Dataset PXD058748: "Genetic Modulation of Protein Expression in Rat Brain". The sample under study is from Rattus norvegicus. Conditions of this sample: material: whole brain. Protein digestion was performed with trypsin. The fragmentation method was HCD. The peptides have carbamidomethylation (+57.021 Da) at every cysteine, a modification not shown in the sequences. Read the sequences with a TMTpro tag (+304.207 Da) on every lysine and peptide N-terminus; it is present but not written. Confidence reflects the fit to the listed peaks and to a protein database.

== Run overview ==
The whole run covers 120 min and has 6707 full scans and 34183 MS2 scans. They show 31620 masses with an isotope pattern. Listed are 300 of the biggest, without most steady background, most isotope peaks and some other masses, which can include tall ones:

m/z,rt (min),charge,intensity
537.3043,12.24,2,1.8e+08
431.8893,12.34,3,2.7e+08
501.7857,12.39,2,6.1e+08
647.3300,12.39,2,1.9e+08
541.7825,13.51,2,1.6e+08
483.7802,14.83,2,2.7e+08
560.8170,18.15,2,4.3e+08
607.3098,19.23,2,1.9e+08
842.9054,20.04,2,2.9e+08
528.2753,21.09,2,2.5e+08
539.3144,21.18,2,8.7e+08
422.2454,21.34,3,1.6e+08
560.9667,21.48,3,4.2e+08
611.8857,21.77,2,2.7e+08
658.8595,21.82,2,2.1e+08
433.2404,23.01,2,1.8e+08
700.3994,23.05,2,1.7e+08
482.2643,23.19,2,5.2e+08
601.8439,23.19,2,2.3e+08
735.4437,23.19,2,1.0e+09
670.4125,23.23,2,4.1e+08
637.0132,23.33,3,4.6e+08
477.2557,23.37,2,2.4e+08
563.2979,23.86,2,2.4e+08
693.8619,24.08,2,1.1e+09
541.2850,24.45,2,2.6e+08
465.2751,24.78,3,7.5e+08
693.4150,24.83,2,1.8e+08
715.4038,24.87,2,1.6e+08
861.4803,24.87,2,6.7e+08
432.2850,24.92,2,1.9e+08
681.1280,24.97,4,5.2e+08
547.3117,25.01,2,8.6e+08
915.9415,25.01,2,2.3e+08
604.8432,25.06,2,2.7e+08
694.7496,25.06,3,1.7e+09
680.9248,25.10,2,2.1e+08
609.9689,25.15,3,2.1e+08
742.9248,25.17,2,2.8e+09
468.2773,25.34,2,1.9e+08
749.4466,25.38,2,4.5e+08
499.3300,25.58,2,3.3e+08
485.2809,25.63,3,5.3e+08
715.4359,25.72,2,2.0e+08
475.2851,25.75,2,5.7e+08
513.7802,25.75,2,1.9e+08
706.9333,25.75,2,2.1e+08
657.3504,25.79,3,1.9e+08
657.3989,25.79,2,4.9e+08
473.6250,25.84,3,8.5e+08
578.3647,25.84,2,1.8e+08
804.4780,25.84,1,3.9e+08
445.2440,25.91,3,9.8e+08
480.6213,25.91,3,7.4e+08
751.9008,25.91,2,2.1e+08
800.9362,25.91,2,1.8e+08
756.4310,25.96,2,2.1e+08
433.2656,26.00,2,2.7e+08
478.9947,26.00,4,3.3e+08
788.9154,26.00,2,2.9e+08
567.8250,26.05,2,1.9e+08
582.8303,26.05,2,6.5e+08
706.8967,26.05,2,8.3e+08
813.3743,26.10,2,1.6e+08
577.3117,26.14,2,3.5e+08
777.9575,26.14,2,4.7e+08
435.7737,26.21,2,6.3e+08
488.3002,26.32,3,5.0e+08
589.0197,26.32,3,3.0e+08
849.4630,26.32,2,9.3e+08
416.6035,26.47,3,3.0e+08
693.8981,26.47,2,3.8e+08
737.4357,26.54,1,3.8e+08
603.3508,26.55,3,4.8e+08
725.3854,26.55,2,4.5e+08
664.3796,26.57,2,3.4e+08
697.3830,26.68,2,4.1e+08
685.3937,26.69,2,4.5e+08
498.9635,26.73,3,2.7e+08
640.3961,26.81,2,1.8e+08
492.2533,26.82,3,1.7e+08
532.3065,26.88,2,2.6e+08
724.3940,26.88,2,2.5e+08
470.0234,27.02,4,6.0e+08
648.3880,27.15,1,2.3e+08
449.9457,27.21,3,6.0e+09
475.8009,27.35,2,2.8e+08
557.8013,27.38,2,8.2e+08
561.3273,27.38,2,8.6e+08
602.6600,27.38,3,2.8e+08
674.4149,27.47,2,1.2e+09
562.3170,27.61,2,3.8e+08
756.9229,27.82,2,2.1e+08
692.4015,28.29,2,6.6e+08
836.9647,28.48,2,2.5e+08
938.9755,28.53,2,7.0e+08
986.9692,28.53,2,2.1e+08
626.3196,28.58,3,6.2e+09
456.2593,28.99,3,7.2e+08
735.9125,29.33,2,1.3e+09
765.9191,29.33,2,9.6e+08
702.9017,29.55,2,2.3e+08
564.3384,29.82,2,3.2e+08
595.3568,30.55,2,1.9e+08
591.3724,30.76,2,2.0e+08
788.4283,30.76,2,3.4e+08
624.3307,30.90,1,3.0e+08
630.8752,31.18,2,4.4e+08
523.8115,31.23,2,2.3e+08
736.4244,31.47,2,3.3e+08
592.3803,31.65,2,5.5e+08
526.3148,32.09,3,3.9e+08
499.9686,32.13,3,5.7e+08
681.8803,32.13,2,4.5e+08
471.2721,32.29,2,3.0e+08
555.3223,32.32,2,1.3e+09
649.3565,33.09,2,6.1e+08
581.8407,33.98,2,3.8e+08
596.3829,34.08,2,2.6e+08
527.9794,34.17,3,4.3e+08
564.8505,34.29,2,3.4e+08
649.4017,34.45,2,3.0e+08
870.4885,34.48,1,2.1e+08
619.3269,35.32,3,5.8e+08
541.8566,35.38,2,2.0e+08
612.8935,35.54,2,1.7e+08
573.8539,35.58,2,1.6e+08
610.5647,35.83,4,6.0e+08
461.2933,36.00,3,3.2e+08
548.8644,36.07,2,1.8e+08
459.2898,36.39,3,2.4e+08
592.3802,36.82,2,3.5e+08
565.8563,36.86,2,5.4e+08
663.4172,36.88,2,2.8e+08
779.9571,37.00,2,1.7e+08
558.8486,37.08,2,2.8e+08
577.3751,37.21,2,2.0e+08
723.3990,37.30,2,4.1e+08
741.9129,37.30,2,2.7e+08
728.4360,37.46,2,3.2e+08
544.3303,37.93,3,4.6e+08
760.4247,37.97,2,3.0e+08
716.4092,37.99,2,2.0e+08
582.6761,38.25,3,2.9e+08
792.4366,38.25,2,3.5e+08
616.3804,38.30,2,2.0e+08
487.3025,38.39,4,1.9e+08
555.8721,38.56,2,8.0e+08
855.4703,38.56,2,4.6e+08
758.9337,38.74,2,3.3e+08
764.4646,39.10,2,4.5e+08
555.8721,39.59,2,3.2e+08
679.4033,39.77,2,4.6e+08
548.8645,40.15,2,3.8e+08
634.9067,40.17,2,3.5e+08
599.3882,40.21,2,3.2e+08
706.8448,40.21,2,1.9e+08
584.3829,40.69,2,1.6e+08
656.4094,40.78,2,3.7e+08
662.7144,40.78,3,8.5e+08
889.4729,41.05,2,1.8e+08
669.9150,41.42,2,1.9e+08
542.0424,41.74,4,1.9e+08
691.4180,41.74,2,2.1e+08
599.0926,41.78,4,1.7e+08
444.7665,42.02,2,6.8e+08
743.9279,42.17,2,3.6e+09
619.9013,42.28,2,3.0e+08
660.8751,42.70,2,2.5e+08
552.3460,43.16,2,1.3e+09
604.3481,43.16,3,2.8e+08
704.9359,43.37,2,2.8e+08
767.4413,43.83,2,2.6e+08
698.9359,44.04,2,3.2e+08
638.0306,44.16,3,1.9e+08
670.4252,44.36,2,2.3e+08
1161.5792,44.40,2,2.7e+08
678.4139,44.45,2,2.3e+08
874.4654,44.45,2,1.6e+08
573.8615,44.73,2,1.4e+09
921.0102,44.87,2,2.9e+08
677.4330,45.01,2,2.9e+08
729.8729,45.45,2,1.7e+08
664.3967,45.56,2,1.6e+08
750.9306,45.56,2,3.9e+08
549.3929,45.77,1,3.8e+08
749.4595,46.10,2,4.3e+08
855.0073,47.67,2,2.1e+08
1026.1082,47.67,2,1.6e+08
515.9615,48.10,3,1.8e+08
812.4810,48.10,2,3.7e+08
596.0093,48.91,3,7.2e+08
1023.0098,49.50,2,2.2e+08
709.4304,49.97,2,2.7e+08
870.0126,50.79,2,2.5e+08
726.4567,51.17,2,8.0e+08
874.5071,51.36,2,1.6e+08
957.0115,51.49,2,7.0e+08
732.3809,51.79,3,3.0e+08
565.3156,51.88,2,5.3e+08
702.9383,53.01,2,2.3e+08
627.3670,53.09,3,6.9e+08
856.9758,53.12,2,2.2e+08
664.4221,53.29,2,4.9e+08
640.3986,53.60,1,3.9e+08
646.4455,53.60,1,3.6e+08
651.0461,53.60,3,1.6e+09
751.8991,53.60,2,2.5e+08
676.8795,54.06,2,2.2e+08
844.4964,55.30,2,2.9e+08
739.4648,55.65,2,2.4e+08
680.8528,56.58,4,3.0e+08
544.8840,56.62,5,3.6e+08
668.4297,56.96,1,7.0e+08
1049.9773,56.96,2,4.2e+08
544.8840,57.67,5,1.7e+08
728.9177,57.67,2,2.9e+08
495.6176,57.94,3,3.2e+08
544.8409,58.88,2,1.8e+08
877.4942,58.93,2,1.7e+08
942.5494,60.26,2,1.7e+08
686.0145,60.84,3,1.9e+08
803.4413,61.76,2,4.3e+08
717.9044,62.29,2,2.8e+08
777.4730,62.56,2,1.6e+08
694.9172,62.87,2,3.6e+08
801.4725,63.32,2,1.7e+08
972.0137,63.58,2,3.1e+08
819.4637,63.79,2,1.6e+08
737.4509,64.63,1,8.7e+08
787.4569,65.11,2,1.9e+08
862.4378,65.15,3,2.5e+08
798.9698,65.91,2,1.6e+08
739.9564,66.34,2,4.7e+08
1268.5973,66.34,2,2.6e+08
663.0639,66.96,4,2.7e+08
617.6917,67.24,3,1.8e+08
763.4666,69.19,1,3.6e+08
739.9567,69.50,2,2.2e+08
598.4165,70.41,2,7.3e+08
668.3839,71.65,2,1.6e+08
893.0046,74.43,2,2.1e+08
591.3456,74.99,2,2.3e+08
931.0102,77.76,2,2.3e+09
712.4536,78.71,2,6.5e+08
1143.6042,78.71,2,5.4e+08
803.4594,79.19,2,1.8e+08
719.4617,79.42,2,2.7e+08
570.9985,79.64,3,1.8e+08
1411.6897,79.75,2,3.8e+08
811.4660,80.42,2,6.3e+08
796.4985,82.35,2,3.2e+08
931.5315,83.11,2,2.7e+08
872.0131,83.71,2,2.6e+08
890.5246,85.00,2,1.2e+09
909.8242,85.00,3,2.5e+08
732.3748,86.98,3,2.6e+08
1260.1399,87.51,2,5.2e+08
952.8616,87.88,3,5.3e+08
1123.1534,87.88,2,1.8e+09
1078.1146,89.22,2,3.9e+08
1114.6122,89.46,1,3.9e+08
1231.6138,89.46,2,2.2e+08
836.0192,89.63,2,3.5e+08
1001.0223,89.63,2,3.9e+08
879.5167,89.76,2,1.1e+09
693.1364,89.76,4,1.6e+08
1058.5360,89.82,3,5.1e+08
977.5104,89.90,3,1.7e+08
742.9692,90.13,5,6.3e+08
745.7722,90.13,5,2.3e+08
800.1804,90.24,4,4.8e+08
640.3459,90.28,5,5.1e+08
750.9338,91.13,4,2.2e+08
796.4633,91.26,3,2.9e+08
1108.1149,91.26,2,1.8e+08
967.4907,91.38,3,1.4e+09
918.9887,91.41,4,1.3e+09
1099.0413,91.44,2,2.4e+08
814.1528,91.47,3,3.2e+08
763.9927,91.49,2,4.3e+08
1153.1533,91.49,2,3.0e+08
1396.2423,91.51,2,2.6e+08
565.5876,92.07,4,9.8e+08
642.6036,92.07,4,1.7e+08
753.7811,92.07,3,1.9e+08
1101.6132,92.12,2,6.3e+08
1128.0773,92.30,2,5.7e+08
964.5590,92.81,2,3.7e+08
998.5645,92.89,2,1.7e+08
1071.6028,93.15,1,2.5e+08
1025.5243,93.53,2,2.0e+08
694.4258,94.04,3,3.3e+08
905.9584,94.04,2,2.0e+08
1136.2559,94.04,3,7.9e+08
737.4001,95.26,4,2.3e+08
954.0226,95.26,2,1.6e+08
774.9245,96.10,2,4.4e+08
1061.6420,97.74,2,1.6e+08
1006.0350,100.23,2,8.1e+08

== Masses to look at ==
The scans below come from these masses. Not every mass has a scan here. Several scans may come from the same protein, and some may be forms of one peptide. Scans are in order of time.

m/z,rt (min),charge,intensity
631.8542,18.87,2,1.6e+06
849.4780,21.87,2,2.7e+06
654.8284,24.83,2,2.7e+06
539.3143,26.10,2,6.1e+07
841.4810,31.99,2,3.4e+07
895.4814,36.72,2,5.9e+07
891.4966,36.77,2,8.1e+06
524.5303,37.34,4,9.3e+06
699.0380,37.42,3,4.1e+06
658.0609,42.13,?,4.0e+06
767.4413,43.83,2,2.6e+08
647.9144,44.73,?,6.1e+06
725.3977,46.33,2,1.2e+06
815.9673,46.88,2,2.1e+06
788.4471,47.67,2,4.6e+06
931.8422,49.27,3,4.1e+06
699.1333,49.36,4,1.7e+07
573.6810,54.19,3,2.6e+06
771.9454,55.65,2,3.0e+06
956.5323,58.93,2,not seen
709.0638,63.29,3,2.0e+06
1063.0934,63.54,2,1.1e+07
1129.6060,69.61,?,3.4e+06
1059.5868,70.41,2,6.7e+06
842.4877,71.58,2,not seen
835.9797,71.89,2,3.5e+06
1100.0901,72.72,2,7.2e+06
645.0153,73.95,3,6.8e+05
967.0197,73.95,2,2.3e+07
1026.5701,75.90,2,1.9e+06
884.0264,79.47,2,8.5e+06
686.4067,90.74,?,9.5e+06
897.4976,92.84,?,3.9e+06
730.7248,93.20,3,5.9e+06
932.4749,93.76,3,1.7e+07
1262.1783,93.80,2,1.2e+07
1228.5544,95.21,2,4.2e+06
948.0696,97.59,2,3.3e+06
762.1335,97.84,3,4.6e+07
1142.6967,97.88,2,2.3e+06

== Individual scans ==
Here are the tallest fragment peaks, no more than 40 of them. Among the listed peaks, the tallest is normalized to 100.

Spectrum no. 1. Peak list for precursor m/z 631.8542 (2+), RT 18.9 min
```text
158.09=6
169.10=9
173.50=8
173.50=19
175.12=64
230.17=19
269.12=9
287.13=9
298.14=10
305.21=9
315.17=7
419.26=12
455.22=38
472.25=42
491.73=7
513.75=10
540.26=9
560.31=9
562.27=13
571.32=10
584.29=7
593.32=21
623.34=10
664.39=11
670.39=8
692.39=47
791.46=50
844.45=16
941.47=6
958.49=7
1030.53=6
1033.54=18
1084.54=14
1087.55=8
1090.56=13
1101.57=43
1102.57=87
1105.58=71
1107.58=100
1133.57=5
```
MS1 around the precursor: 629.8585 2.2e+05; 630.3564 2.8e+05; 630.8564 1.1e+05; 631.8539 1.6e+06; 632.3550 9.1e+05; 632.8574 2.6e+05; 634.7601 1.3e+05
Assigned peaks:
175.12: y1
472.25: y4
571.32: y5
670.39: y6
844.45: y8
419.26: b1
593.32: b3
692.39: b4
791.46: b5
158.09: y1-NH3
287.13: y2-NH3
455.22: y4-NH3
664.39: a4
623.34: prec-NH3^2
298.14: int. PAE
305.21: cleaved tag
Candidates:
1. NSSVVPAER | 0.99
From: Receptor-type tyrosine-protein phosphatase gamma (Ptprg, F1LP13)

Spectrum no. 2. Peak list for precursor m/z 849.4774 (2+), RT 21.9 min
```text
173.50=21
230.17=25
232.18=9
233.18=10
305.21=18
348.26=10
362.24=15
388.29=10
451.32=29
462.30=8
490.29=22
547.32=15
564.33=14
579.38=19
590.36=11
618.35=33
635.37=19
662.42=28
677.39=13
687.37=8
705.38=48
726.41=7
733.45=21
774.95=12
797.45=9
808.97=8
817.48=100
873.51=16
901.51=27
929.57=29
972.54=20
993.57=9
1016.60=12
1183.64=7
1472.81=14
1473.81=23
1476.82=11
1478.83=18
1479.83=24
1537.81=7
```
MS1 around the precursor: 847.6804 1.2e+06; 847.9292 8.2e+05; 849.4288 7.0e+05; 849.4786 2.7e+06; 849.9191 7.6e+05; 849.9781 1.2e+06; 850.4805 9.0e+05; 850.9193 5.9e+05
Assigned peaks:
451.32: y1
579.38: y2
726.41: y3
797.45: y4
993.57: y6
362.24: b1
490.29: b2
547.32: b3
618.35: b4
705.38: b5
901.51: b7
972.54: b8
662.42: y3-CH4SO
733.45: y4-CH4SO
929.57: y6-CH4SO
1016.60: y7-CH4SO
687.37: b5-H2O
1183.64: b10-CH4SO
462.30: a2
590.36: a4
677.39: a5
873.51: a7
817.48: prec-CH4SO^2
305.21: cleaved tag
Candidates:
1. GQGASPVAM[Oxidation]QK | 0.99
From: Vinculin (Vcl, P85972)

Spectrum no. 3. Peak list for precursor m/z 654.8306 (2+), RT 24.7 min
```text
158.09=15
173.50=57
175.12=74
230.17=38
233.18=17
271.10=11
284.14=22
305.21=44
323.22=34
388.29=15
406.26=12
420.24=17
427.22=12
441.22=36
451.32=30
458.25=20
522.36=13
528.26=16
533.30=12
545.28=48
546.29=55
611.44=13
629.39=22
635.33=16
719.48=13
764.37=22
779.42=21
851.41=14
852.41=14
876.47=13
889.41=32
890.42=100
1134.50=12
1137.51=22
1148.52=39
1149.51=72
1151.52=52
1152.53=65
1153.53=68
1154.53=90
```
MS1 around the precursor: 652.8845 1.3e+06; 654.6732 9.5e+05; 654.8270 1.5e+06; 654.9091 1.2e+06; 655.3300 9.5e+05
Assigned peaks:
175.12: y1
458.25: y3
545.28: y4
889.41: y7
420.24: b1
635.33: b3
764.37: b4
851.41: b5
158.09: y1-NH3
441.22: y3-NH3
528.26: y4-NH3
305.21: cleaved tag
852.41: b5 isotope
Candidates:
1. DTNESPWR | 0.98
From: Glucocorticoid receptor (Nr3c1, P06536)

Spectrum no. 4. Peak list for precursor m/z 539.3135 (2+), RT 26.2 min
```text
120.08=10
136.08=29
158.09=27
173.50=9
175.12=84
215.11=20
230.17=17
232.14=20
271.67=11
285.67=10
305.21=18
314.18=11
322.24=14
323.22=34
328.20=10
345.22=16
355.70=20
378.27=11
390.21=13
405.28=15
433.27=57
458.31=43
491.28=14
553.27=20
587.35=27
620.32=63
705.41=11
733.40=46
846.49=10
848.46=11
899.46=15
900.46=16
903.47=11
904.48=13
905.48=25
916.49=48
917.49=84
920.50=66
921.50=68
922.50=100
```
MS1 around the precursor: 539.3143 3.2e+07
Assigned peaks:
175.12: y1
232.14: y2
345.22: y3
458.31: y4
587.35: y5
491.28: b2
620.32: b3
733.40: b4
846.49: b5
158.09: y1-NH3
215.11: y2-NH3
328.20: y3-NH3
285.67: y5-NH3^2
705.41: a4
305.21: cleaved tag
Candidates:
1. GEELIGR | 0.99
From: Microtubule-actin cross-linking factor 1 (Macf1, D3ZHV2)

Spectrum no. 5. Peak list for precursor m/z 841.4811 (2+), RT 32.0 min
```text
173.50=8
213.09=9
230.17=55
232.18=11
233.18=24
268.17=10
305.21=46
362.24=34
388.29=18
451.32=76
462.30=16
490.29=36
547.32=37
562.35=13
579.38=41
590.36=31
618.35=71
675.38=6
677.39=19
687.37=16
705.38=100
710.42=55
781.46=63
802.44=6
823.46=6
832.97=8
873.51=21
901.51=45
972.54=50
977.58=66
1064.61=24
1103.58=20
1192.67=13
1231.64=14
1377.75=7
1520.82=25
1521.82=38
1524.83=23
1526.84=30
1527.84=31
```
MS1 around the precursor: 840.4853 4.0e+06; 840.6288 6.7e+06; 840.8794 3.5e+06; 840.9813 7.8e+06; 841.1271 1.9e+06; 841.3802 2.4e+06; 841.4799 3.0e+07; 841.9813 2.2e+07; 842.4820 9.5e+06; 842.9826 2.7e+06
Against scan 2, this peptide measures about 15.99 Da lighter. The peaks in common include that scan's b2, b3, b4, b5, b7, b8, y1 and y2. Moved by the same mass: that scan's y3 to 710.42, y4 to 781.46, y6 to 977.58.
Assigned peaks:
451.32: y1
579.38: y2
710.42: y3
781.46: y4
977.58: y6
1064.61: y7
1192.67: y9
362.24: b1
490.29: b2
547.32: b3
618.35: b4
705.38: b5
802.44: b6
901.51: b7
972.54: b8
1103.58: b9
1231.64: b10
562.35: y2-NH3
687.37: b5-H2O
462.30: a2
590.36: a4
677.39: a5
873.51: a7
832.97: prec-NH3^2
268.17: int. PVA
305.21: cleaved tag
Candidates:
1. GQGASPVAMQK | 0.99
From: Vinculin (Vcl, P85972)

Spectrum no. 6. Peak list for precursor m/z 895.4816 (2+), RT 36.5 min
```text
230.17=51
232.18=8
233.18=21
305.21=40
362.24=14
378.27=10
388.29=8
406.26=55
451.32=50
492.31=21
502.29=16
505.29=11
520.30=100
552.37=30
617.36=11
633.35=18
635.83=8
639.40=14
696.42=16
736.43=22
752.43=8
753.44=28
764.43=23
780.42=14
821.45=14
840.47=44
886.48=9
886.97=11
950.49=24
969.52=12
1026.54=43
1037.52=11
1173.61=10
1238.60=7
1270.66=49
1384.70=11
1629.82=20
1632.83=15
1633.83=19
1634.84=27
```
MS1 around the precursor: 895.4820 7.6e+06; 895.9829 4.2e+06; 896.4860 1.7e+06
Assigned peaks:
451.32: y1
552.37: y2
639.40: y3
696.42: y4
753.44: y5
840.47: y6
969.52: y7
1026.54: y8
1173.61: y9
1270.66: y10
635.83: y10^2
1384.70: y11
406.26: b1
520.30: b2
617.36: b3
764.43: b4
821.45: b5
950.49: b6
1037.52: b7
1238.60: b10
502.29: b2-H2O
378.27: a1
492.31: a2
736.43: a4
886.48: prec-H2O^2
886.97: prec-NH3^2
305.21: cleaved tag
Candidates:
1. TNPFGESGGSTK | 0.99
From: Adaptor protein, phosphotyrosine interacting with PH domain and leucine zipper 1 (Appl1, A0ABK0M7T7)

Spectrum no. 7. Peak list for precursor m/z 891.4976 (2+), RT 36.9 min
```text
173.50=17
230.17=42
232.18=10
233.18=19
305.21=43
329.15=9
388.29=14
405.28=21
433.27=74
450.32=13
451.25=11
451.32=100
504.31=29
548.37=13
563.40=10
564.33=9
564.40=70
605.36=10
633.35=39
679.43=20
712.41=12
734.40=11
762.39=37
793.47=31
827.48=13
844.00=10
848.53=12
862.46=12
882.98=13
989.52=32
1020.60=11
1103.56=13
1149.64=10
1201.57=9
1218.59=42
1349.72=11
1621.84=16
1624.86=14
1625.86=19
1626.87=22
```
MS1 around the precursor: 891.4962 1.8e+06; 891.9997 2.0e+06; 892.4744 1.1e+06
Assigned peaks:
451.32: y1
564.40: y2
679.43: y3
793.47: y4
1020.60: y6
1149.64: y7
1349.72: y9
433.27: b1
504.31: b2
633.35: b3
762.39: b4
989.52: b6
1103.56: b7
1218.59: b8
1201.57: b8-NH3
405.28: a1
605.36: a3
734.40: a4
882.98: prec-NH3^2
329.15: int. VND
305.21: cleaved tag
Candidates:
1. QAEEQVNDLK | 0.99
From: Nucleoprotein TPR (Tpr, F1MA98)

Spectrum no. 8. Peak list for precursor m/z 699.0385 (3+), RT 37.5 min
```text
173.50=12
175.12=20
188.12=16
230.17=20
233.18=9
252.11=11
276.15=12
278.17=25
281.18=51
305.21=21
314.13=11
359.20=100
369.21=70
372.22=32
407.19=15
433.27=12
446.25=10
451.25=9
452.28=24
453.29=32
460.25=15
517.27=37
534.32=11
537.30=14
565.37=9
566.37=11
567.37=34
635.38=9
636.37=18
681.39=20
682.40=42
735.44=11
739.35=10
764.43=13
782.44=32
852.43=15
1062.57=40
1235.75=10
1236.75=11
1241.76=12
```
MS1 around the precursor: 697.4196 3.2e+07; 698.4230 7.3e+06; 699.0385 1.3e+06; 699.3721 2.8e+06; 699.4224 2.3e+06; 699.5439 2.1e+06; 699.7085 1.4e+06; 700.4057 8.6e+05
Assigned peaks:
175.12: y1
359.20: y3
739.35: y6
852.43: y7
1062.57: y9
433.27: b1
534.32: b2
681.39: b3
782.44: b4
460.25: b5^2
517.27: b6^2
764.43: b4-H2O
451.25: b5-H2O^2
452.28: int. PLLQ
305.21: cleaved tag
Candidates:
1. QTFTHNPLLQHDPSR | 0.99
From: OXA1L, mitochondrial inner membrane protein (Oxa1l, D3ZRH1)

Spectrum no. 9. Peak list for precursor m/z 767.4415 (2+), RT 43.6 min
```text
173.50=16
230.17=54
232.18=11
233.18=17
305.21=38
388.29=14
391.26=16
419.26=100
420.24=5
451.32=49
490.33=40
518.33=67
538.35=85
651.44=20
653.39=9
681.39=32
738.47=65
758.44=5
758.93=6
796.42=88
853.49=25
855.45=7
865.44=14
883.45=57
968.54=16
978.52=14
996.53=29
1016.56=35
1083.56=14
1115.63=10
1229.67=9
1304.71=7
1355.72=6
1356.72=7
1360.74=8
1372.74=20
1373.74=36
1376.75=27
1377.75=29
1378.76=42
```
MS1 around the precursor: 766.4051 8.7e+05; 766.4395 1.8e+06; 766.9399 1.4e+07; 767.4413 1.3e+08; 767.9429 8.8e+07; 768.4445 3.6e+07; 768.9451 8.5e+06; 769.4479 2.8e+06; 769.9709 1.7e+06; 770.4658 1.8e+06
Assigned peaks:
451.32: y1
538.35: y2
651.44: y3
738.47: y4
853.49: y5
1016.56: y6
1115.63: y7
419.26: b1
518.33: b2
681.39: b3
796.42: b4
883.45: b5
996.53: b6
1083.56: b7
865.44: b5-H2O
978.52: b6-H2O
391.26: a1
490.33: a2
653.39: a3
855.45: a5
968.54: a6
758.44: prec-H2O^2
758.93: prec-NH3^2
305.21: cleaved tag
Candidates:
1. NVYDSISK | 0.99
From: Isoform XA of Plasma membrane calcium-transporting ATPase 4 (Atp2b4, Q64542-2) (or a close relative)

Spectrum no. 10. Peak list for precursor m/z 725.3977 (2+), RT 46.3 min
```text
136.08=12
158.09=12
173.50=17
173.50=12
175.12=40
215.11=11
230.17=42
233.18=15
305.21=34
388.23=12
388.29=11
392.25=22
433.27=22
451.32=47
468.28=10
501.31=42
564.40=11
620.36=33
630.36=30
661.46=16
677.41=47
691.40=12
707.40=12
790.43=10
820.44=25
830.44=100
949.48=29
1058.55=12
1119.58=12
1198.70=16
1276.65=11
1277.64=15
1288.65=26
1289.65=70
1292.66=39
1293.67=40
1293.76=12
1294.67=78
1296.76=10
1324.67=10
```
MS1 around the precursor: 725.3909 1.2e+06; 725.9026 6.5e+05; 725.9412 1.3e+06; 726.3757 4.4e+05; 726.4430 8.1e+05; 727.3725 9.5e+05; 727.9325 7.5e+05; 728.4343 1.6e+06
Assigned peaks:
175.12: y1
388.23: y4
501.31: y5
630.36: y6
830.44: y8
1058.55: y10
392.25: b1
620.36: b3
691.40: b4
820.44: b5
949.48: b6
1119.58: b8
158.09: y1-NH3
215.11: y2-NH3
305.21: cleaved tag
Candidates:
1. SIDAEELGVGR | 0.99
From: Small G protein signaling modulator 2 (Sgsm2, A0A0U1RS33)

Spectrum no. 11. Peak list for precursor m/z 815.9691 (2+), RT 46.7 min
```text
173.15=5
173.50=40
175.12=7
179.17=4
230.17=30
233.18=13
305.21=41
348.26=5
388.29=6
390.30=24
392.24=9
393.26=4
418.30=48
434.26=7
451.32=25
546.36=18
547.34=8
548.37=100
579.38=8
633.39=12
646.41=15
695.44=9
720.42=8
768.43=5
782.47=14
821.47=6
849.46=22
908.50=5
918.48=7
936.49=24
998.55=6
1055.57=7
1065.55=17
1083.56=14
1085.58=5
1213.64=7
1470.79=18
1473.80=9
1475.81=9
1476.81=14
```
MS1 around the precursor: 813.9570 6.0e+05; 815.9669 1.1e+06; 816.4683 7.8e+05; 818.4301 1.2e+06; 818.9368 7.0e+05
Assigned peaks:
451.32: y1
548.37: y2
695.44: y3
782.47: y4
998.55: y6
1085.58: y7
1213.64: y8
418.30: b1
546.36: b2
633.39: b3
720.42: b4
849.46: b5
936.49: b6
1083.56: b7
918.48: b6-H2O
1065.55: b7-H2O
390.30: a1
821.47: a5
908.50: a6
1055.57: a7
305.21: cleaved tag
Candidates:
1. IQSSESFPK | 0.99
From: Triple functional domain protein (Trio, F1M0Z1)

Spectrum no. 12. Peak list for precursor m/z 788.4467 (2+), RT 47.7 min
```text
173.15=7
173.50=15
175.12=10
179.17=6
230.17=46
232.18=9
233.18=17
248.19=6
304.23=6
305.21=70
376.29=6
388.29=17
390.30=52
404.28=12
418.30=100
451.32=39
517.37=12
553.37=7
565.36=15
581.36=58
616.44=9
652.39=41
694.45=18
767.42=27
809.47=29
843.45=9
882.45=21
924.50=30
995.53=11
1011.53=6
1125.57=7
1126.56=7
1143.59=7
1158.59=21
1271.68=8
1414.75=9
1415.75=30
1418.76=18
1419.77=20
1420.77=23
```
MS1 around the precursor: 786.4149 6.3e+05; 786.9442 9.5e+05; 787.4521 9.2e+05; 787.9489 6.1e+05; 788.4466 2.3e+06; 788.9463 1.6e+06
Assigned peaks:
451.32: y1
565.36: y2
652.39: y3
767.42: y4
882.45: y5
995.53: y6
1158.59: y7
418.30: b1
581.36: b2
694.45: b3
809.47: b4
924.50: b5
1011.53: b6
1125.57: b7
390.30: a1
553.37: a2
305.21: cleaved tag
Candidates:
1. IYIDDSNK | 0.99
From: Phosphatidylinositol 5-phosphate 4-kinase type-2 alpha (Pip4k2a, Q9R0I8)

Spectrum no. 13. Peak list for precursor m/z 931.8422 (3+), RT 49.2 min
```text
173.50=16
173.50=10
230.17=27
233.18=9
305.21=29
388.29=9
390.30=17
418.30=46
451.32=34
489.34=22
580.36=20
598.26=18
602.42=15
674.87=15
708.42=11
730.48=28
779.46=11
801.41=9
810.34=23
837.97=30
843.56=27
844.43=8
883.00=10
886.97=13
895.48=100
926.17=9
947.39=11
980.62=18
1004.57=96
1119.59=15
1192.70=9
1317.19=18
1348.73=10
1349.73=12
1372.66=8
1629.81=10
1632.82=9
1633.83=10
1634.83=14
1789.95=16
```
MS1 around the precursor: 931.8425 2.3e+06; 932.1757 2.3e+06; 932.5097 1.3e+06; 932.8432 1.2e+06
Assigned peaks:
451.32: y1
580.36: y2
708.42: y3
779.46: y4
1004.57: y6
1119.59: y7
801.41: y11^2
418.30: b1
489.34: b2
602.42: b3
730.48: b4
843.56: b5
980.62: b6
1192.70: b8
837.97: b12^2
1789.95: b13
895.48: b13^2
886.97: b13-NH3^2
390.30: a1
926.17: prec-NH3^3
305.21: cleaved tag
Candidates:
1. LALQLHPDRNPDDPQAQEK | 0.99
From: DnaJ homolog subfamily B member 11 (Dnajb11, Q6TUG0)

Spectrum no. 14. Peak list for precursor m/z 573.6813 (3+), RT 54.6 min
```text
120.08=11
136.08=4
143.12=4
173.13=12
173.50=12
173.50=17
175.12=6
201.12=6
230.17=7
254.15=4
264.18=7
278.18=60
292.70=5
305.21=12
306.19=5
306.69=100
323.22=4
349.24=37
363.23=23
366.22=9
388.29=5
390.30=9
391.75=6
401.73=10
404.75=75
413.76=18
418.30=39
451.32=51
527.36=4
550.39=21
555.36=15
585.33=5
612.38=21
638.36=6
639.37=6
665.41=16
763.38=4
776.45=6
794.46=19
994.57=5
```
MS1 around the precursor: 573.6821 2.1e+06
Assigned peaks:
451.32: y1
550.39: y2
665.41: y3
794.46: y4
994.57: y6
418.30: b1
555.36: b2
278.18: b2^2
612.38: b3
306.69: b3^2
363.23: b4^2
413.76: b5^2
585.33: b8^2
776.45: y4-H2O
404.75: b5-H2O^2
390.30: a1
527.36: a2
173.13: int. TV-CO
201.12: int. TV
305.21: cleaved tag
Candidates:
1. IHGITVEDVK | 0.99
From: Complement C8 alpha chain (C8a, D3ZWD6)

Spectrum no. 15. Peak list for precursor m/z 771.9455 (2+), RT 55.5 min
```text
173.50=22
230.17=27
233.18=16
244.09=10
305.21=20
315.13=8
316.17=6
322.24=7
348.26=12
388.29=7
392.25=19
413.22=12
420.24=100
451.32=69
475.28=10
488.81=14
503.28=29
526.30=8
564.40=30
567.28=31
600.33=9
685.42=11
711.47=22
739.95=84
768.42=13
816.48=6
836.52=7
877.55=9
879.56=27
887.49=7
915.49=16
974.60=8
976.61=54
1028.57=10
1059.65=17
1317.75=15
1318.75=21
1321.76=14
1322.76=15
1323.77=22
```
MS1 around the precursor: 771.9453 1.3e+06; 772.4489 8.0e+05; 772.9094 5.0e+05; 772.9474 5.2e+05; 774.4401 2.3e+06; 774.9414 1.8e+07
Assigned peaks:
451.32: y1
564.40: y2
711.47: y3
879.56: y5
976.61: y6
488.81: y6^2
420.24: b1
567.28: b2
1059.65: y7-CH4SO
503.28: b2-CH4SO
600.33: b3-CH4SO
768.42: b5-CH4SO
915.49: b6-CH4SO
1028.57: b7-CH4SO
392.25: a1
739.95: prec-CH4SO^2
316.17: int. PAF
413.22: int. PPAF
526.30: int. PPAFI
305.21: cleaved tag
Candidates:
1. DM[Oxidation]PPAFIK | 0.99
From: Vinculin (Vcl, P85972)

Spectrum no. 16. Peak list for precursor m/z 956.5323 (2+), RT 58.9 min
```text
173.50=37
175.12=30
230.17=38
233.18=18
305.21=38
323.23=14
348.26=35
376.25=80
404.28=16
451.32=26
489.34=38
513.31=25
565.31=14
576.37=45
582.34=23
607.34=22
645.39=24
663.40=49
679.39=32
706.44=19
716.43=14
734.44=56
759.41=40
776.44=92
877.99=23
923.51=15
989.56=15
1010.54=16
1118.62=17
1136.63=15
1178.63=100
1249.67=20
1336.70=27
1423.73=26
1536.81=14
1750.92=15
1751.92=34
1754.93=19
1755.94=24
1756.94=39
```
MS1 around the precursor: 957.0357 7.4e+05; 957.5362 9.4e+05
Assigned peaks:
175.12: y1
582.34: y6
679.39: y7
776.44: y8
923.51: y9
1010.54: y10
1178.63: y12
1249.67: y13
1336.70: y14
1423.73: y15
1536.81: y16
376.25: b1
489.34: b2
576.37: b3
663.40: b4
734.44: b5
989.56: b8
1136.63: b9
565.31: y6-NH3
759.41: y8-NH3
645.39: b4-H2O
716.43: b5-H2O
1118.62: b9-H2O
348.26: a1
706.44: a5
305.21: cleaved tag
Candidates:
1. ALSSAPASFPPPPAAAR | 0.99
From: Transmembrane protein 121B (Tmem121b, M0R697)

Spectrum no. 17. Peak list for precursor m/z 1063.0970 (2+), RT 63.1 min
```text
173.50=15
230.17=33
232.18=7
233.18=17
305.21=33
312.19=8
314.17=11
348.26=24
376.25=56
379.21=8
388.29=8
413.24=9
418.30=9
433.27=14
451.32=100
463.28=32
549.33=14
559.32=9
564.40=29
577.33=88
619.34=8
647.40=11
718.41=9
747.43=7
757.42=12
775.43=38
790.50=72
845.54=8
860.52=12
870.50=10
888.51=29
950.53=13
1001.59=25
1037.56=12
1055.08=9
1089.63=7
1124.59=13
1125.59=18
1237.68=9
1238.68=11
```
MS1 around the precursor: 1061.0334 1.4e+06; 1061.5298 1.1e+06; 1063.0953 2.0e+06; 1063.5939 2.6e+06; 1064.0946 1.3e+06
Assigned peaks:
451.32: y1
564.40: y2
790.50: y4
950.53: y5
1037.56: y6
1124.59: y7
1237.68: y8
619.34: y8^2
376.25: b1
463.28: b2
577.33: b3
775.43: b5
888.51: b6
1001.59: b7
559.32: b3-H2O
757.42: b5-H2O
870.50: b6-H2O
348.26: a1
549.33: a3
747.43: a5
860.52: a6
312.19: int. PTL
305.21: cleaved tag
1125.59: y7 isotope
1238.68: y8 isotope
Candidates:
1. ASNPTLLSSCPEIK | 0.99
From: Pyridoxal phosphate homeostasis protein (Plpbp, A0ABK0LN13)

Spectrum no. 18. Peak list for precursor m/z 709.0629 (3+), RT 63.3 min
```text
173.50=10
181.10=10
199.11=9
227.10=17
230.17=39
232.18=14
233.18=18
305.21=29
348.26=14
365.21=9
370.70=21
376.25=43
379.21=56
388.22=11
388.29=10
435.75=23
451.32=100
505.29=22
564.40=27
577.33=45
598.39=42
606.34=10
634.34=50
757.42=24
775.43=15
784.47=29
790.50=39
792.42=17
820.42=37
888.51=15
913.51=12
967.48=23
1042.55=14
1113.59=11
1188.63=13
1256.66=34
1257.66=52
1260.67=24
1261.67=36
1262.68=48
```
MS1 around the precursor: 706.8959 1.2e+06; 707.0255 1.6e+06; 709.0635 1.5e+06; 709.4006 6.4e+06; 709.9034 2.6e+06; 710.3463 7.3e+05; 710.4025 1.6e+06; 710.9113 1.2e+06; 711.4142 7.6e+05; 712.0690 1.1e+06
The same neutral mass as scan 17, in a different charge state and at about the same time. Recurring here: scan 17's b1, b3, b5, b6, y1, y2 and y4.
Assigned peaks:
451.32: y1
564.40: y2
790.50: y4
376.25: b1
577.33: b3
775.43: b5
888.51: b6
757.42: b5-H2O
348.26: a1
305.21: cleaved tag
Candidates:
1. ASNPTLLSSCPEIK | 0.99
From: Pyridoxal phosphate homeostasis protein (Plpbp, A0ABK0LN13)

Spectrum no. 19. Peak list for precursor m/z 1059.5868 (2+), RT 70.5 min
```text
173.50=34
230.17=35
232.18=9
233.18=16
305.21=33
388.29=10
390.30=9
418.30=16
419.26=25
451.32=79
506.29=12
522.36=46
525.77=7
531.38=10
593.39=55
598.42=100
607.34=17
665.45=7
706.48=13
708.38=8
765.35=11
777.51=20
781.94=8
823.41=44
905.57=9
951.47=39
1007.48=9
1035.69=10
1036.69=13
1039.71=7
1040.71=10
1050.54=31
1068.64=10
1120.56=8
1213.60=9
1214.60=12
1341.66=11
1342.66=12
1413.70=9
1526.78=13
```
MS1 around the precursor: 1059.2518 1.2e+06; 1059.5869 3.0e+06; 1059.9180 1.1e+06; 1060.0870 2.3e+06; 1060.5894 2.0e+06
Assigned peaks:
451.32: y1
522.36: y2
593.39: y3
706.48: y4
777.51: y5
905.57: y6
1068.64: y7
419.26: b1
506.29: b2
607.34: b3
708.38: b4
823.41: b5
951.47: b6
1050.54: b7
1213.60: b8
1341.66: b9
305.21: cleaved tag
1214.60: b8 isotope
1342.66: b9 isotope
Candidates:
1. NSTTDQVYQAIAAK | 0.99
From: Sorting nexin-27 (Snx27, Q8K4V4)

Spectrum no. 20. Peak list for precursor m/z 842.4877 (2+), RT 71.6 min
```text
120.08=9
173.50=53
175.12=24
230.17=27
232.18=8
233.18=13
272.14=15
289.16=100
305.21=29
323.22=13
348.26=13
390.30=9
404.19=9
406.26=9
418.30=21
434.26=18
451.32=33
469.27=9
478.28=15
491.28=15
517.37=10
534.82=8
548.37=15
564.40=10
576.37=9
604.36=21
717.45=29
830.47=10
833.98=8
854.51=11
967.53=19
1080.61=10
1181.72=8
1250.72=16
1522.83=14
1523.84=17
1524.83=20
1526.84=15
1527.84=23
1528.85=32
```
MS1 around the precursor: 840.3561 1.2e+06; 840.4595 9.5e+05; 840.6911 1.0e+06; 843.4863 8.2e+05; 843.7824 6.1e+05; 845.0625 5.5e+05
Assigned peaks:
175.12: y1
289.16: y2
404.19: y3
830.47: y7
967.53: y8
1080.61: y9
1250.72: y11
434.26: b1
491.28: b2
604.36: b3
717.45: b4
854.51: b5
478.28: b6^2
534.82: b7^2
1181.72: b8
272.14: y2-NH3
469.27: b6-H2O^2
406.26: a1
576.37: a3
833.98: prec-NH3^2
305.21: cleaved tag
Candidates:
1. EGIIHTLIVDNR | 0.99
From: Fas apoptotic inhibitory molecule 1 (Faim, Q8R5H8)

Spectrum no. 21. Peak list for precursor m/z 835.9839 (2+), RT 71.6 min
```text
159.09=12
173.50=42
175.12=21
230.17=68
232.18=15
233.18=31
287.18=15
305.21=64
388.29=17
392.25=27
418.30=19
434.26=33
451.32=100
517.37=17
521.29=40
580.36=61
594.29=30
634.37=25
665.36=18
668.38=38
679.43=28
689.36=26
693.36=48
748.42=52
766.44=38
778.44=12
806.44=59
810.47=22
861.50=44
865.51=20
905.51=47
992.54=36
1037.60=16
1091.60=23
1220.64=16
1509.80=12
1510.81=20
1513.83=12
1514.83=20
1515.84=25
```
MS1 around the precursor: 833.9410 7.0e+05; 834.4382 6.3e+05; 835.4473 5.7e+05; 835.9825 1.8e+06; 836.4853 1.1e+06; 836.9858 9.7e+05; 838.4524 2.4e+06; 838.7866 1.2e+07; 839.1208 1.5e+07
Assigned peaks:
451.32: y1
580.36: y2
679.43: y3
810.47: y4
1037.60: y6
392.25: b1
521.29: b2
634.37: b3
748.42: b4
861.50: b5
992.54: b6
1091.60: b7
1220.64: b8
305.21: cleaved tag
Candidates:
1. SELNLMVEK | 0.99
From: Microtubule-actin cross-linking factor 1 (Macf1, D3ZHV2)
Likely interfering peptide: ECVIVWEK, charge 2, m/z 835.98; its peaks: b2 594.29, b3 693.36, y3 766.44, b4 806.44, y4 865.51, b5 905.51

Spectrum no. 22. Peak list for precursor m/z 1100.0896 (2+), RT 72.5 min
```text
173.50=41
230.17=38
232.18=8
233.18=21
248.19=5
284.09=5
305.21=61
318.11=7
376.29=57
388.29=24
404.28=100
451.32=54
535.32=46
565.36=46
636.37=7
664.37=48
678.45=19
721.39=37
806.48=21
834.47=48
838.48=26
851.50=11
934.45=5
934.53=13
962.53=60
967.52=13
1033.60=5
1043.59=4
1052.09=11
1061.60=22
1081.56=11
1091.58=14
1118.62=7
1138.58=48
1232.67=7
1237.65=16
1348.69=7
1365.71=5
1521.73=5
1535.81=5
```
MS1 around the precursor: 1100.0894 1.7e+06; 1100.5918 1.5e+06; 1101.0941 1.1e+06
Assigned peaks:
451.32: y1
565.36: y2
678.45: y3
838.48: y4
967.52: y5
1081.56: y6
1138.58: y7
1237.65: y8
1365.71: y9
1535.81: y11
404.28: b1
535.32: b2
664.37: b3
721.39: b4
834.47: b5
962.53: b6
1061.60: b7
1118.62: b8
1232.67: b9
1521.73: b11
1348.69: y9-NH3
1043.59: b7-H2O
376.29: a1
636.37: a3
806.48: a5
934.53: a6
1033.60: a7
1091.58: prec-NH3^2
318.11: int. MEG
305.21: cleaved tag
Candidates:
1. VMEGLQVGNECLNK | 0.99
From: Charged multivesicular body protein 6 (Chmp6, A0A8I6AQ75)

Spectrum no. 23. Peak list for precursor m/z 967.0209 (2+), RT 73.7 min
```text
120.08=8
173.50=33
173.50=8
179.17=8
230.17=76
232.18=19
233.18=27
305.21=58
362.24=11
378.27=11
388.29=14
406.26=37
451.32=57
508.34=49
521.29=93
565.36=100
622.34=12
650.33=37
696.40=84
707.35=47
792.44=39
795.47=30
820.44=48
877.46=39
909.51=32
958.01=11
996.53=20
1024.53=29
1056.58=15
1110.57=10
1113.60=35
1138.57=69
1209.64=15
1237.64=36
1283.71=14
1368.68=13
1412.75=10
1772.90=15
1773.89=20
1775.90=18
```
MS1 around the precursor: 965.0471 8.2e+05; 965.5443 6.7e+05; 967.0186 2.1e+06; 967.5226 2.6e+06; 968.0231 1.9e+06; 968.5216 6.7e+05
Assigned peaks:
451.32: y1
508.34: y2
565.36: y3
696.40: y4
795.47: y5
909.51: y6
1056.58: y7
1113.60: y8
1283.71: y10
1412.75: y11
406.26: b1
521.29: b2
650.33: b3
707.35: b4
820.44: b5
877.46: b6
1024.53: b7
1138.57: b8
1237.64: b9
1368.68: b10
378.27: a1
622.34: a3
792.44: a5
996.53: a7
1110.57: a8
1209.64: a9
958.01: prec-H2O^2
120.08: Imm-F
305.21: cleaved tag
Candidates:
1. TDEGLGFNVMGGK | 0.99
From: Protein lin-7 homolog A (Lin7a, Q9Z250)

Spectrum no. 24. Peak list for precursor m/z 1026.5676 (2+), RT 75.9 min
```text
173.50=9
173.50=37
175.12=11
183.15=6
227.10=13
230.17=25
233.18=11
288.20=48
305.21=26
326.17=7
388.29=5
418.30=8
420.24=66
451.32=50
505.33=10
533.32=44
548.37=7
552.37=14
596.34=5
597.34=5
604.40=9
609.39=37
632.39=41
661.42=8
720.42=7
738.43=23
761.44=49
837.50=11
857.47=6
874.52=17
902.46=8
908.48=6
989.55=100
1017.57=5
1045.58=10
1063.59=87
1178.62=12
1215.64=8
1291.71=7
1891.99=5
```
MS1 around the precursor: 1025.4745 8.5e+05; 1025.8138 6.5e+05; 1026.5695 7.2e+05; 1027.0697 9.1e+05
Assigned peaks:
451.32: y1
552.37: y2
609.39: y3
738.43: y4
837.50: y5
1063.59: y7
1178.62: y8
1291.71: y9
420.24: b1
533.32: b2
632.39: b3
761.44: b4
874.52: b5
989.55: b6
1215.64: b8
720.42: y4-H2O
1045.58: y7-H2O
505.33: a2
604.40: a3
1017.57: prec-H2O^2
227.10: int. PE
326.17: int. LDP
305.21: cleaved tag
Candidates:
1. DLVELDPEVEGTK | 0.99
From: Golgi phosphoprotein 3-like (Golph3l, Q66H74)

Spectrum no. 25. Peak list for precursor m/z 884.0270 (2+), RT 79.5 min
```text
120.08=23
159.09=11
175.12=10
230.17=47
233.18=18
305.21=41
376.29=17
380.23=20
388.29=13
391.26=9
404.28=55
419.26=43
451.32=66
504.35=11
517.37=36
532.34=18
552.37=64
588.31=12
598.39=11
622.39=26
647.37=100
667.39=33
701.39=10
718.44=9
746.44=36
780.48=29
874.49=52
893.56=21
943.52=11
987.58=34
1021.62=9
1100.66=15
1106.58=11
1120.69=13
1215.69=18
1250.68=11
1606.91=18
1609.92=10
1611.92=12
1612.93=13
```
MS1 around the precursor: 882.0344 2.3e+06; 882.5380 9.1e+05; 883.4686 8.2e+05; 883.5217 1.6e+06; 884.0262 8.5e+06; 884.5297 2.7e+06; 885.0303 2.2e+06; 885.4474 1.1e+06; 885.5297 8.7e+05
Assigned peaks:
451.32: y1
552.37: y2
667.39: y3
780.48: y4
893.56: y5
1021.62: y6
1120.69: y7
419.26: b1
532.34: b2
647.37: b3
746.44: b4
874.49: b5
987.58: b6
1100.66: b7
1215.69: b8
391.26: a1
504.35: a2
718.44: a4
305.21: cleaved tag
Candidates:
1. NLDVQLLDTK | 0.99
From: Nucleoprotein TPR (Tpr, F1MA98)

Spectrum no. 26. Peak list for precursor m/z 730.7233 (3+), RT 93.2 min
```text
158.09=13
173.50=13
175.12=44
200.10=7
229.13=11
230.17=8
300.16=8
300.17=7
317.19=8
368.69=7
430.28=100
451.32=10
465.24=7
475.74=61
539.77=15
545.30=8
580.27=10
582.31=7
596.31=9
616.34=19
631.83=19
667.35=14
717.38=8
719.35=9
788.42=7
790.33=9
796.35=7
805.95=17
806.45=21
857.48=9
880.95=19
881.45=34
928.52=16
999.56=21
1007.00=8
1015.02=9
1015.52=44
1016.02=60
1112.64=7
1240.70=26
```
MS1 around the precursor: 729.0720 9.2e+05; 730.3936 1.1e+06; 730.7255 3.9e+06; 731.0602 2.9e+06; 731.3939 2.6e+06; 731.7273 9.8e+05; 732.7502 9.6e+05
Assigned peaks:
175.12: y1
317.19: y3
430.28: y4
545.30: y5
616.34: y6
857.48: y8
928.52: y9
999.56: y10
1112.64: y11
1240.70: y12
805.95: y15^2
465.24: b1
580.27: b2
368.69: b3^2
475.74: b5^2
539.77: b6^2
596.31: b7^2
631.83: b8^2
667.35: b9^2
880.95: b13^2
158.09: y1-NH3
229.13: y2-NH3
300.17: y3-NH3
719.35: b3-NH3
200.10: int. AQ
300.16: int. LAD
806.45: y15^2 isotope
881.45: b13^2 isotope
Candidates:
1. CDRVDQLAAQLADLAAR | 0.99
From: Vinculin (Vcl, P85972)

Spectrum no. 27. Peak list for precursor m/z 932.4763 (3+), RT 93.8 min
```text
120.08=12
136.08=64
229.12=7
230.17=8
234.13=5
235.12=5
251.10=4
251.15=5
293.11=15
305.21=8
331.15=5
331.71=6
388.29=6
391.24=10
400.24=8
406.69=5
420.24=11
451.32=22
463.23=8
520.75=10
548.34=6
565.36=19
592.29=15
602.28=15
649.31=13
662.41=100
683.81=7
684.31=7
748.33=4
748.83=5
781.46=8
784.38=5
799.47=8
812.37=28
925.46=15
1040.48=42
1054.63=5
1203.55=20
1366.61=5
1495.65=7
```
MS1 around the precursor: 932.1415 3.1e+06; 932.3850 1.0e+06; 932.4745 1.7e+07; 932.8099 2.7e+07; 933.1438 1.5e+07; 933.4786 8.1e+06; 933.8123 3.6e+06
Assigned peaks:
451.32: y1
565.36: y2
662.41: y3
331.71: y3^2
799.47: y4
400.24: y4^2
1054.63: y7
420.24: b1
592.29: b3
649.31: b4
812.37: b5
925.46: b6
1040.48: b7
1203.55: b8
1366.61: b9
1495.65: b10
548.34: y2-NH3
781.46: y4-H2O
784.38: a5
229.12: int. ID
235.12: int. HP
251.15: int. LH
293.11: int. YE
120.08: Imm-F
136.08: Imm-Y
305.21: cleaved tag
Candidates:
1. DGDGYIDYYEFVAALHPNK | 0.99
From: Microtubule-actin cross-linking factor 1 (Macf1, D3ZHV2)

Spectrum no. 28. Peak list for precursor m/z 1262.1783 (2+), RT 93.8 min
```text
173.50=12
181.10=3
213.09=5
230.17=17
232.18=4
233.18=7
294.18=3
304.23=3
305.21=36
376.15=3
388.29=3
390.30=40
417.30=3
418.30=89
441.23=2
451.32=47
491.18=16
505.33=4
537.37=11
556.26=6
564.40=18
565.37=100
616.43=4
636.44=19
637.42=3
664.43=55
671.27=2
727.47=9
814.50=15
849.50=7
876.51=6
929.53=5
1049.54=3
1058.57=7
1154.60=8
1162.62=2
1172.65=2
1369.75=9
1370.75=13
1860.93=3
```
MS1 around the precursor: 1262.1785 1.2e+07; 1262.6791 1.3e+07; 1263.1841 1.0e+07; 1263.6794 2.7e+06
Assigned peaks:
451.32: y1
564.40: y2
727.47: y3
814.50: y4
929.53: y5
1058.57: y6
1369.75: y9
418.30: b1
565.37: b2
664.43: b3
876.51: b5
1154.60: b7
390.30: a1
537.37: a2
636.44: a3
213.09: int. PD
376.15: int. PDY
441.23: int. PTIE
491.18: int. PDYD
556.26: int. PTIED
305.21: cleaved tag
1370.75: y9 isotope
Candidates:
1. IFVPDYDPTIEDSYLK | 0.99
From: Ras-related protein M-Ras (Mras, P97538)

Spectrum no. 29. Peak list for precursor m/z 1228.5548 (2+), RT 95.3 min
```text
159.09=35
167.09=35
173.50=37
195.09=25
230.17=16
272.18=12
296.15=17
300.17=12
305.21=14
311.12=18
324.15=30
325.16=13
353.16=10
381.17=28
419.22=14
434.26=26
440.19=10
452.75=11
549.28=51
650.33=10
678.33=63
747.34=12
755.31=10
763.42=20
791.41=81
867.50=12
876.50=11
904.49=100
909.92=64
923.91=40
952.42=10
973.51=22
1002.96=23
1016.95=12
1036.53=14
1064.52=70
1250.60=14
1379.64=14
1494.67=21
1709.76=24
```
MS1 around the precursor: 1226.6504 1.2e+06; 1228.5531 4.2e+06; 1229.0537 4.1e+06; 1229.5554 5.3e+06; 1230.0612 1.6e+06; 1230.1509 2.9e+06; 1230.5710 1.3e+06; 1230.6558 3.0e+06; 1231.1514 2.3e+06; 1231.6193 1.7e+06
Assigned peaks:
311.12: y2
747.34: y5
434.26: b1
549.28: b2
678.33: b3
791.41: b4
904.49: b5
1064.52: b6
1250.60: b7
1379.64: b8
1494.67: b9
1709.76: b12
923.91: b13^2
1016.95: b14^2
650.33: a3
763.42: a4
876.50: a5
1036.53: a6
167.09: int. GH-CO
195.09: int. GH
272.18: int. WL-CO
296.15: int. HW-CO
300.17: int. WL
324.15: int. HW
353.16: int. SAGH
381.17: int. GHW
159.09: Imm-W
305.21: cleaved tag
Candidates:
1. EDELLCWEDSAGHWLYE | 0.99
From: Nucleoside diphosphate kinase (Nme3, A6HCY6)

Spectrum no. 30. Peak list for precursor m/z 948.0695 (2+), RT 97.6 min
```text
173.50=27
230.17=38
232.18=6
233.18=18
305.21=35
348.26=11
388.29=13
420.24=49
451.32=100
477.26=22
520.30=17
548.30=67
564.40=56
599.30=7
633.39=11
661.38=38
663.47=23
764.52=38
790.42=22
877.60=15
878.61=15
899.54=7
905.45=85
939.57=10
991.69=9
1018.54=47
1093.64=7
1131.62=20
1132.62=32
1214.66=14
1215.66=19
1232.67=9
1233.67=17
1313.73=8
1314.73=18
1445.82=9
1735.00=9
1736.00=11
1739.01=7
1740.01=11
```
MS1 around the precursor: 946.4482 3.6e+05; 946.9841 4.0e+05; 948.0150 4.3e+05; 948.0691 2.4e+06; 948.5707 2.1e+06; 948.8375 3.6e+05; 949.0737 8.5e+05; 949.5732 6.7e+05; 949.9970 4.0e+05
Assigned peaks:
451.32: y1
564.40: y2
663.47: y3
764.52: y4
877.60: y5
420.24: b1
477.26: b2
548.30: b3
661.38: b4
790.42: b5
905.45: b6
1018.54: b7
1131.62: b8
1232.67: b9
1214.66: b9-H2O
1313.73: b10-H2O
520.30: a3
633.39: a4
305.21: cleaved tag
878.61: y5 isotope
1215.66: b9-H2O isotope
Candidates:
1. DGAIEDIITVLK | 0.99
From: Formin-like 2 (Fmnl2, A0ABK0L3S1)

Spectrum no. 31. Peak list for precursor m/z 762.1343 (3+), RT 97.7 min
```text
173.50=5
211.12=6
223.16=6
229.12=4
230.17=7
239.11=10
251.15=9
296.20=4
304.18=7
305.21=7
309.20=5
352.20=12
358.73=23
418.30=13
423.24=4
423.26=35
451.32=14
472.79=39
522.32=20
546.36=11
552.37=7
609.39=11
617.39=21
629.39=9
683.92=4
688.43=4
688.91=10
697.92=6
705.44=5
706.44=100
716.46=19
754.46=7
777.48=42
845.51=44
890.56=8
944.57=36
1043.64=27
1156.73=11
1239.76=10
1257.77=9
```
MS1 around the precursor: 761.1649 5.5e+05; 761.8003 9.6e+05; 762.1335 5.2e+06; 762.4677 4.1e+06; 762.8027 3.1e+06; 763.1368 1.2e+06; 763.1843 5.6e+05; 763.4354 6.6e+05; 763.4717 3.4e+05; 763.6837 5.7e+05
Assigned peaks:
451.32: y1
552.37: y2
609.39: y3
706.44: y4
777.48: y5
890.56: y6
418.30: b1
546.36: b2
617.39: b3
716.46: b4
845.51: b5
944.57: b6
1043.64: b7
1156.73: b8
1257.77: b9
697.92: b10^2
754.46: b11^2
296.20: y3-H2O^2
688.43: y4-H2O
1239.76: b9-H2O
688.91: b10-H2O^2
211.12: int. TH-CO
223.16: int. HL-CO
229.12: int. VE
239.11: int. TH
251.15: int. HL
352.20: int. ITH
423.24: int. THLA
305.21: cleaved tag
Candidates:
1. LQAVEVVITHLAPGTK | 0.99
From: Calcium-regulated heat stable protein 1 (Carhsp1, Q9WU49)

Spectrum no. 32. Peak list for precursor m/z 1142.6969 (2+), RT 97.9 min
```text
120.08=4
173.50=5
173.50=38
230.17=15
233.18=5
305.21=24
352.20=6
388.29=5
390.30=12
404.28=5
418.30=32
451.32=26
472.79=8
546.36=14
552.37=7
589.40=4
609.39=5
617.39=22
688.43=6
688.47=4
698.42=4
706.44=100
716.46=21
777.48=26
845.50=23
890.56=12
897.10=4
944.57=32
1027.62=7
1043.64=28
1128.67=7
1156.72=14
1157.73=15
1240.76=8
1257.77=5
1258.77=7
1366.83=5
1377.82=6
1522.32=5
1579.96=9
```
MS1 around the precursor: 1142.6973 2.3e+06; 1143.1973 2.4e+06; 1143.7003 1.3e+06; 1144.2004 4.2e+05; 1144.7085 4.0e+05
Same neutral mass as scan 31, at another charge and at about the same time. The peaks in common include scan 31's b8, b9, y1, y2, y3, y4, y5 and y6.
Assigned peaks:
451.32: y1
552.37: y2
609.39: y3
706.44: y4
777.48: y5
890.56: y6
1027.62: y7
1128.67: y8
418.30: b1
546.36: b2
617.39: b3
716.46: b4
845.50: b5
944.57: b6
1043.64: b7
1156.72: b8
1257.77: b9
688.43: y4-H2O
390.30: a1
589.40: a3
688.47: a4
352.20: int. ITH
305.21: cleaved tag
1157.73: b8 isotope
1258.77: b9 isotope
Candidates:
1. LQAVEVVITHLAPGTK | 0.99
From: Calcium-regulated heat stable protein 1 (Carhsp1, Q9WU49)

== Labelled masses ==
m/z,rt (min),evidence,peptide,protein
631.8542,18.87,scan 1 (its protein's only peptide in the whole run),NSSVVPAER,Ptprg (rests on one peptide)
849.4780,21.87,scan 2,GQGASPVAM[Oxidation]QK,Vcl
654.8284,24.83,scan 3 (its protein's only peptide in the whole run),DTNESPWR,Nr3c1 (rests on one peptide)
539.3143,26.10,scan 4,GEELIGR,Macf1
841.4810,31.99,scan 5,GQGASPVAMQK,Vcl
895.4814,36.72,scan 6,TNPFGESGGSTK,Appl1
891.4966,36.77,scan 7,QAEEQVNDLK,Tpr
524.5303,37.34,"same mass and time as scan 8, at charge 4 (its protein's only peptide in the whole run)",QTFTHNPLLQHDPSR,Oxa1l (rests on one peptide)
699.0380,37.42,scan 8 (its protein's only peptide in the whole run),QTFTHNPLLQHDPSR,Oxa1l (rests on one peptide)
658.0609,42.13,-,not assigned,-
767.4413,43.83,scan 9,NVYDSISK,Atp2b4 (or a close relative)
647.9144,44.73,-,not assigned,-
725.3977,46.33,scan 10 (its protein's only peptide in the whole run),SIDAEELGVGR,Sgsm2 (rests on one peptide)
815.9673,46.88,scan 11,IQSSESFPK,Trio
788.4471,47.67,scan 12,IYIDDSNK,Pip4k2a
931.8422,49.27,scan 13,LALQLHPDRNPDDPQAQEK,Dnajb11
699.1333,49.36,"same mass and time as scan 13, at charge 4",LALQLHPDRNPDDPQAQEK,Dnajb11
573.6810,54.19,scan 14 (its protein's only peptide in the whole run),IHGITVEDVK,C8a (rests on one peptide)
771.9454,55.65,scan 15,DM[Oxidation]PPAFIK,Vcl
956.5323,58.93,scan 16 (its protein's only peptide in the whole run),ALSSAPASFPPPPAAAR,Tmem121b (rests on one peptide)
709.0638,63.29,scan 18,ASNPTLLSSCPEIK,Plpbp
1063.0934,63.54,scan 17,ASNPTLLSSCPEIK,Plpbp
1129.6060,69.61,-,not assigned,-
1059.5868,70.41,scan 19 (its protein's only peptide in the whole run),NSTTDQVYQAIAAK,Snx27 (rests on one peptide)
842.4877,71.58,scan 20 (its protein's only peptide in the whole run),EGIIHTLIVDNR,Faim (rests on one peptide)
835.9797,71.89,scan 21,SELNLMVEK,Macf1
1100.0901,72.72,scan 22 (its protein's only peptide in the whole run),VMEGLQVGNECLNK,Chmp6 (rests on one peptide)
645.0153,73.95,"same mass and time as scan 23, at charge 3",TDEGLGFNVMGGK,Lin7a
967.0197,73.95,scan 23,TDEGLGFNVMGGK,Lin7a
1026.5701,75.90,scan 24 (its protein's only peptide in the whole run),DLVELDPEVEGTK,Golph3l (rests on one peptide)
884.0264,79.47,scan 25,NLDVQLLDTK,Tpr
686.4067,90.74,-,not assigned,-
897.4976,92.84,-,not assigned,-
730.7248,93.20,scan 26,CDRVDQLAAQLADLAAR,Vcl
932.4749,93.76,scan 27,DGDGYIDYYEFVAALHPNK,Macf1
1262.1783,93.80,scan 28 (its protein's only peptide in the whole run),IFVPDYDPTIEDSYLK,Mras (rests on one peptide)
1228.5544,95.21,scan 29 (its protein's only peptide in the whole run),EDELLCWEDSAGHWLYE,Nme3 (rests on one peptide)
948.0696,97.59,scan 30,DGAIEDIITVLK,Fmnl2
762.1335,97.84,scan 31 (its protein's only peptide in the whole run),LQAVEVVITHLAPGTK,Carhsp1 (rests on one peptide)
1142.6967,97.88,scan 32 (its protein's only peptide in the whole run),LQAVEVVITHLAPGTK,Carhsp1 (rests on one peptide)

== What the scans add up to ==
- Scans 2, 5, 15 and 26: 3 peptides of Vinculin (Vcl, P85972). These scans cover residues 73-80, 342-352 and 545-561 of its 1066 residues.
- Scans 4, 21 and 27: 3 peptides of Microtubule-actin cross-linking factor 1 (Macf1, D3ZHV2). These scans cover residues 1133-1141, 3997-4003 and 5134-5152 of its 5430 residues.
- Scans 7 and 25: 2 peptides of Nucleoprotein TPR (Tpr, F1MA98). These scans cover residues 868-877 and 943-952 of its 2360 residues.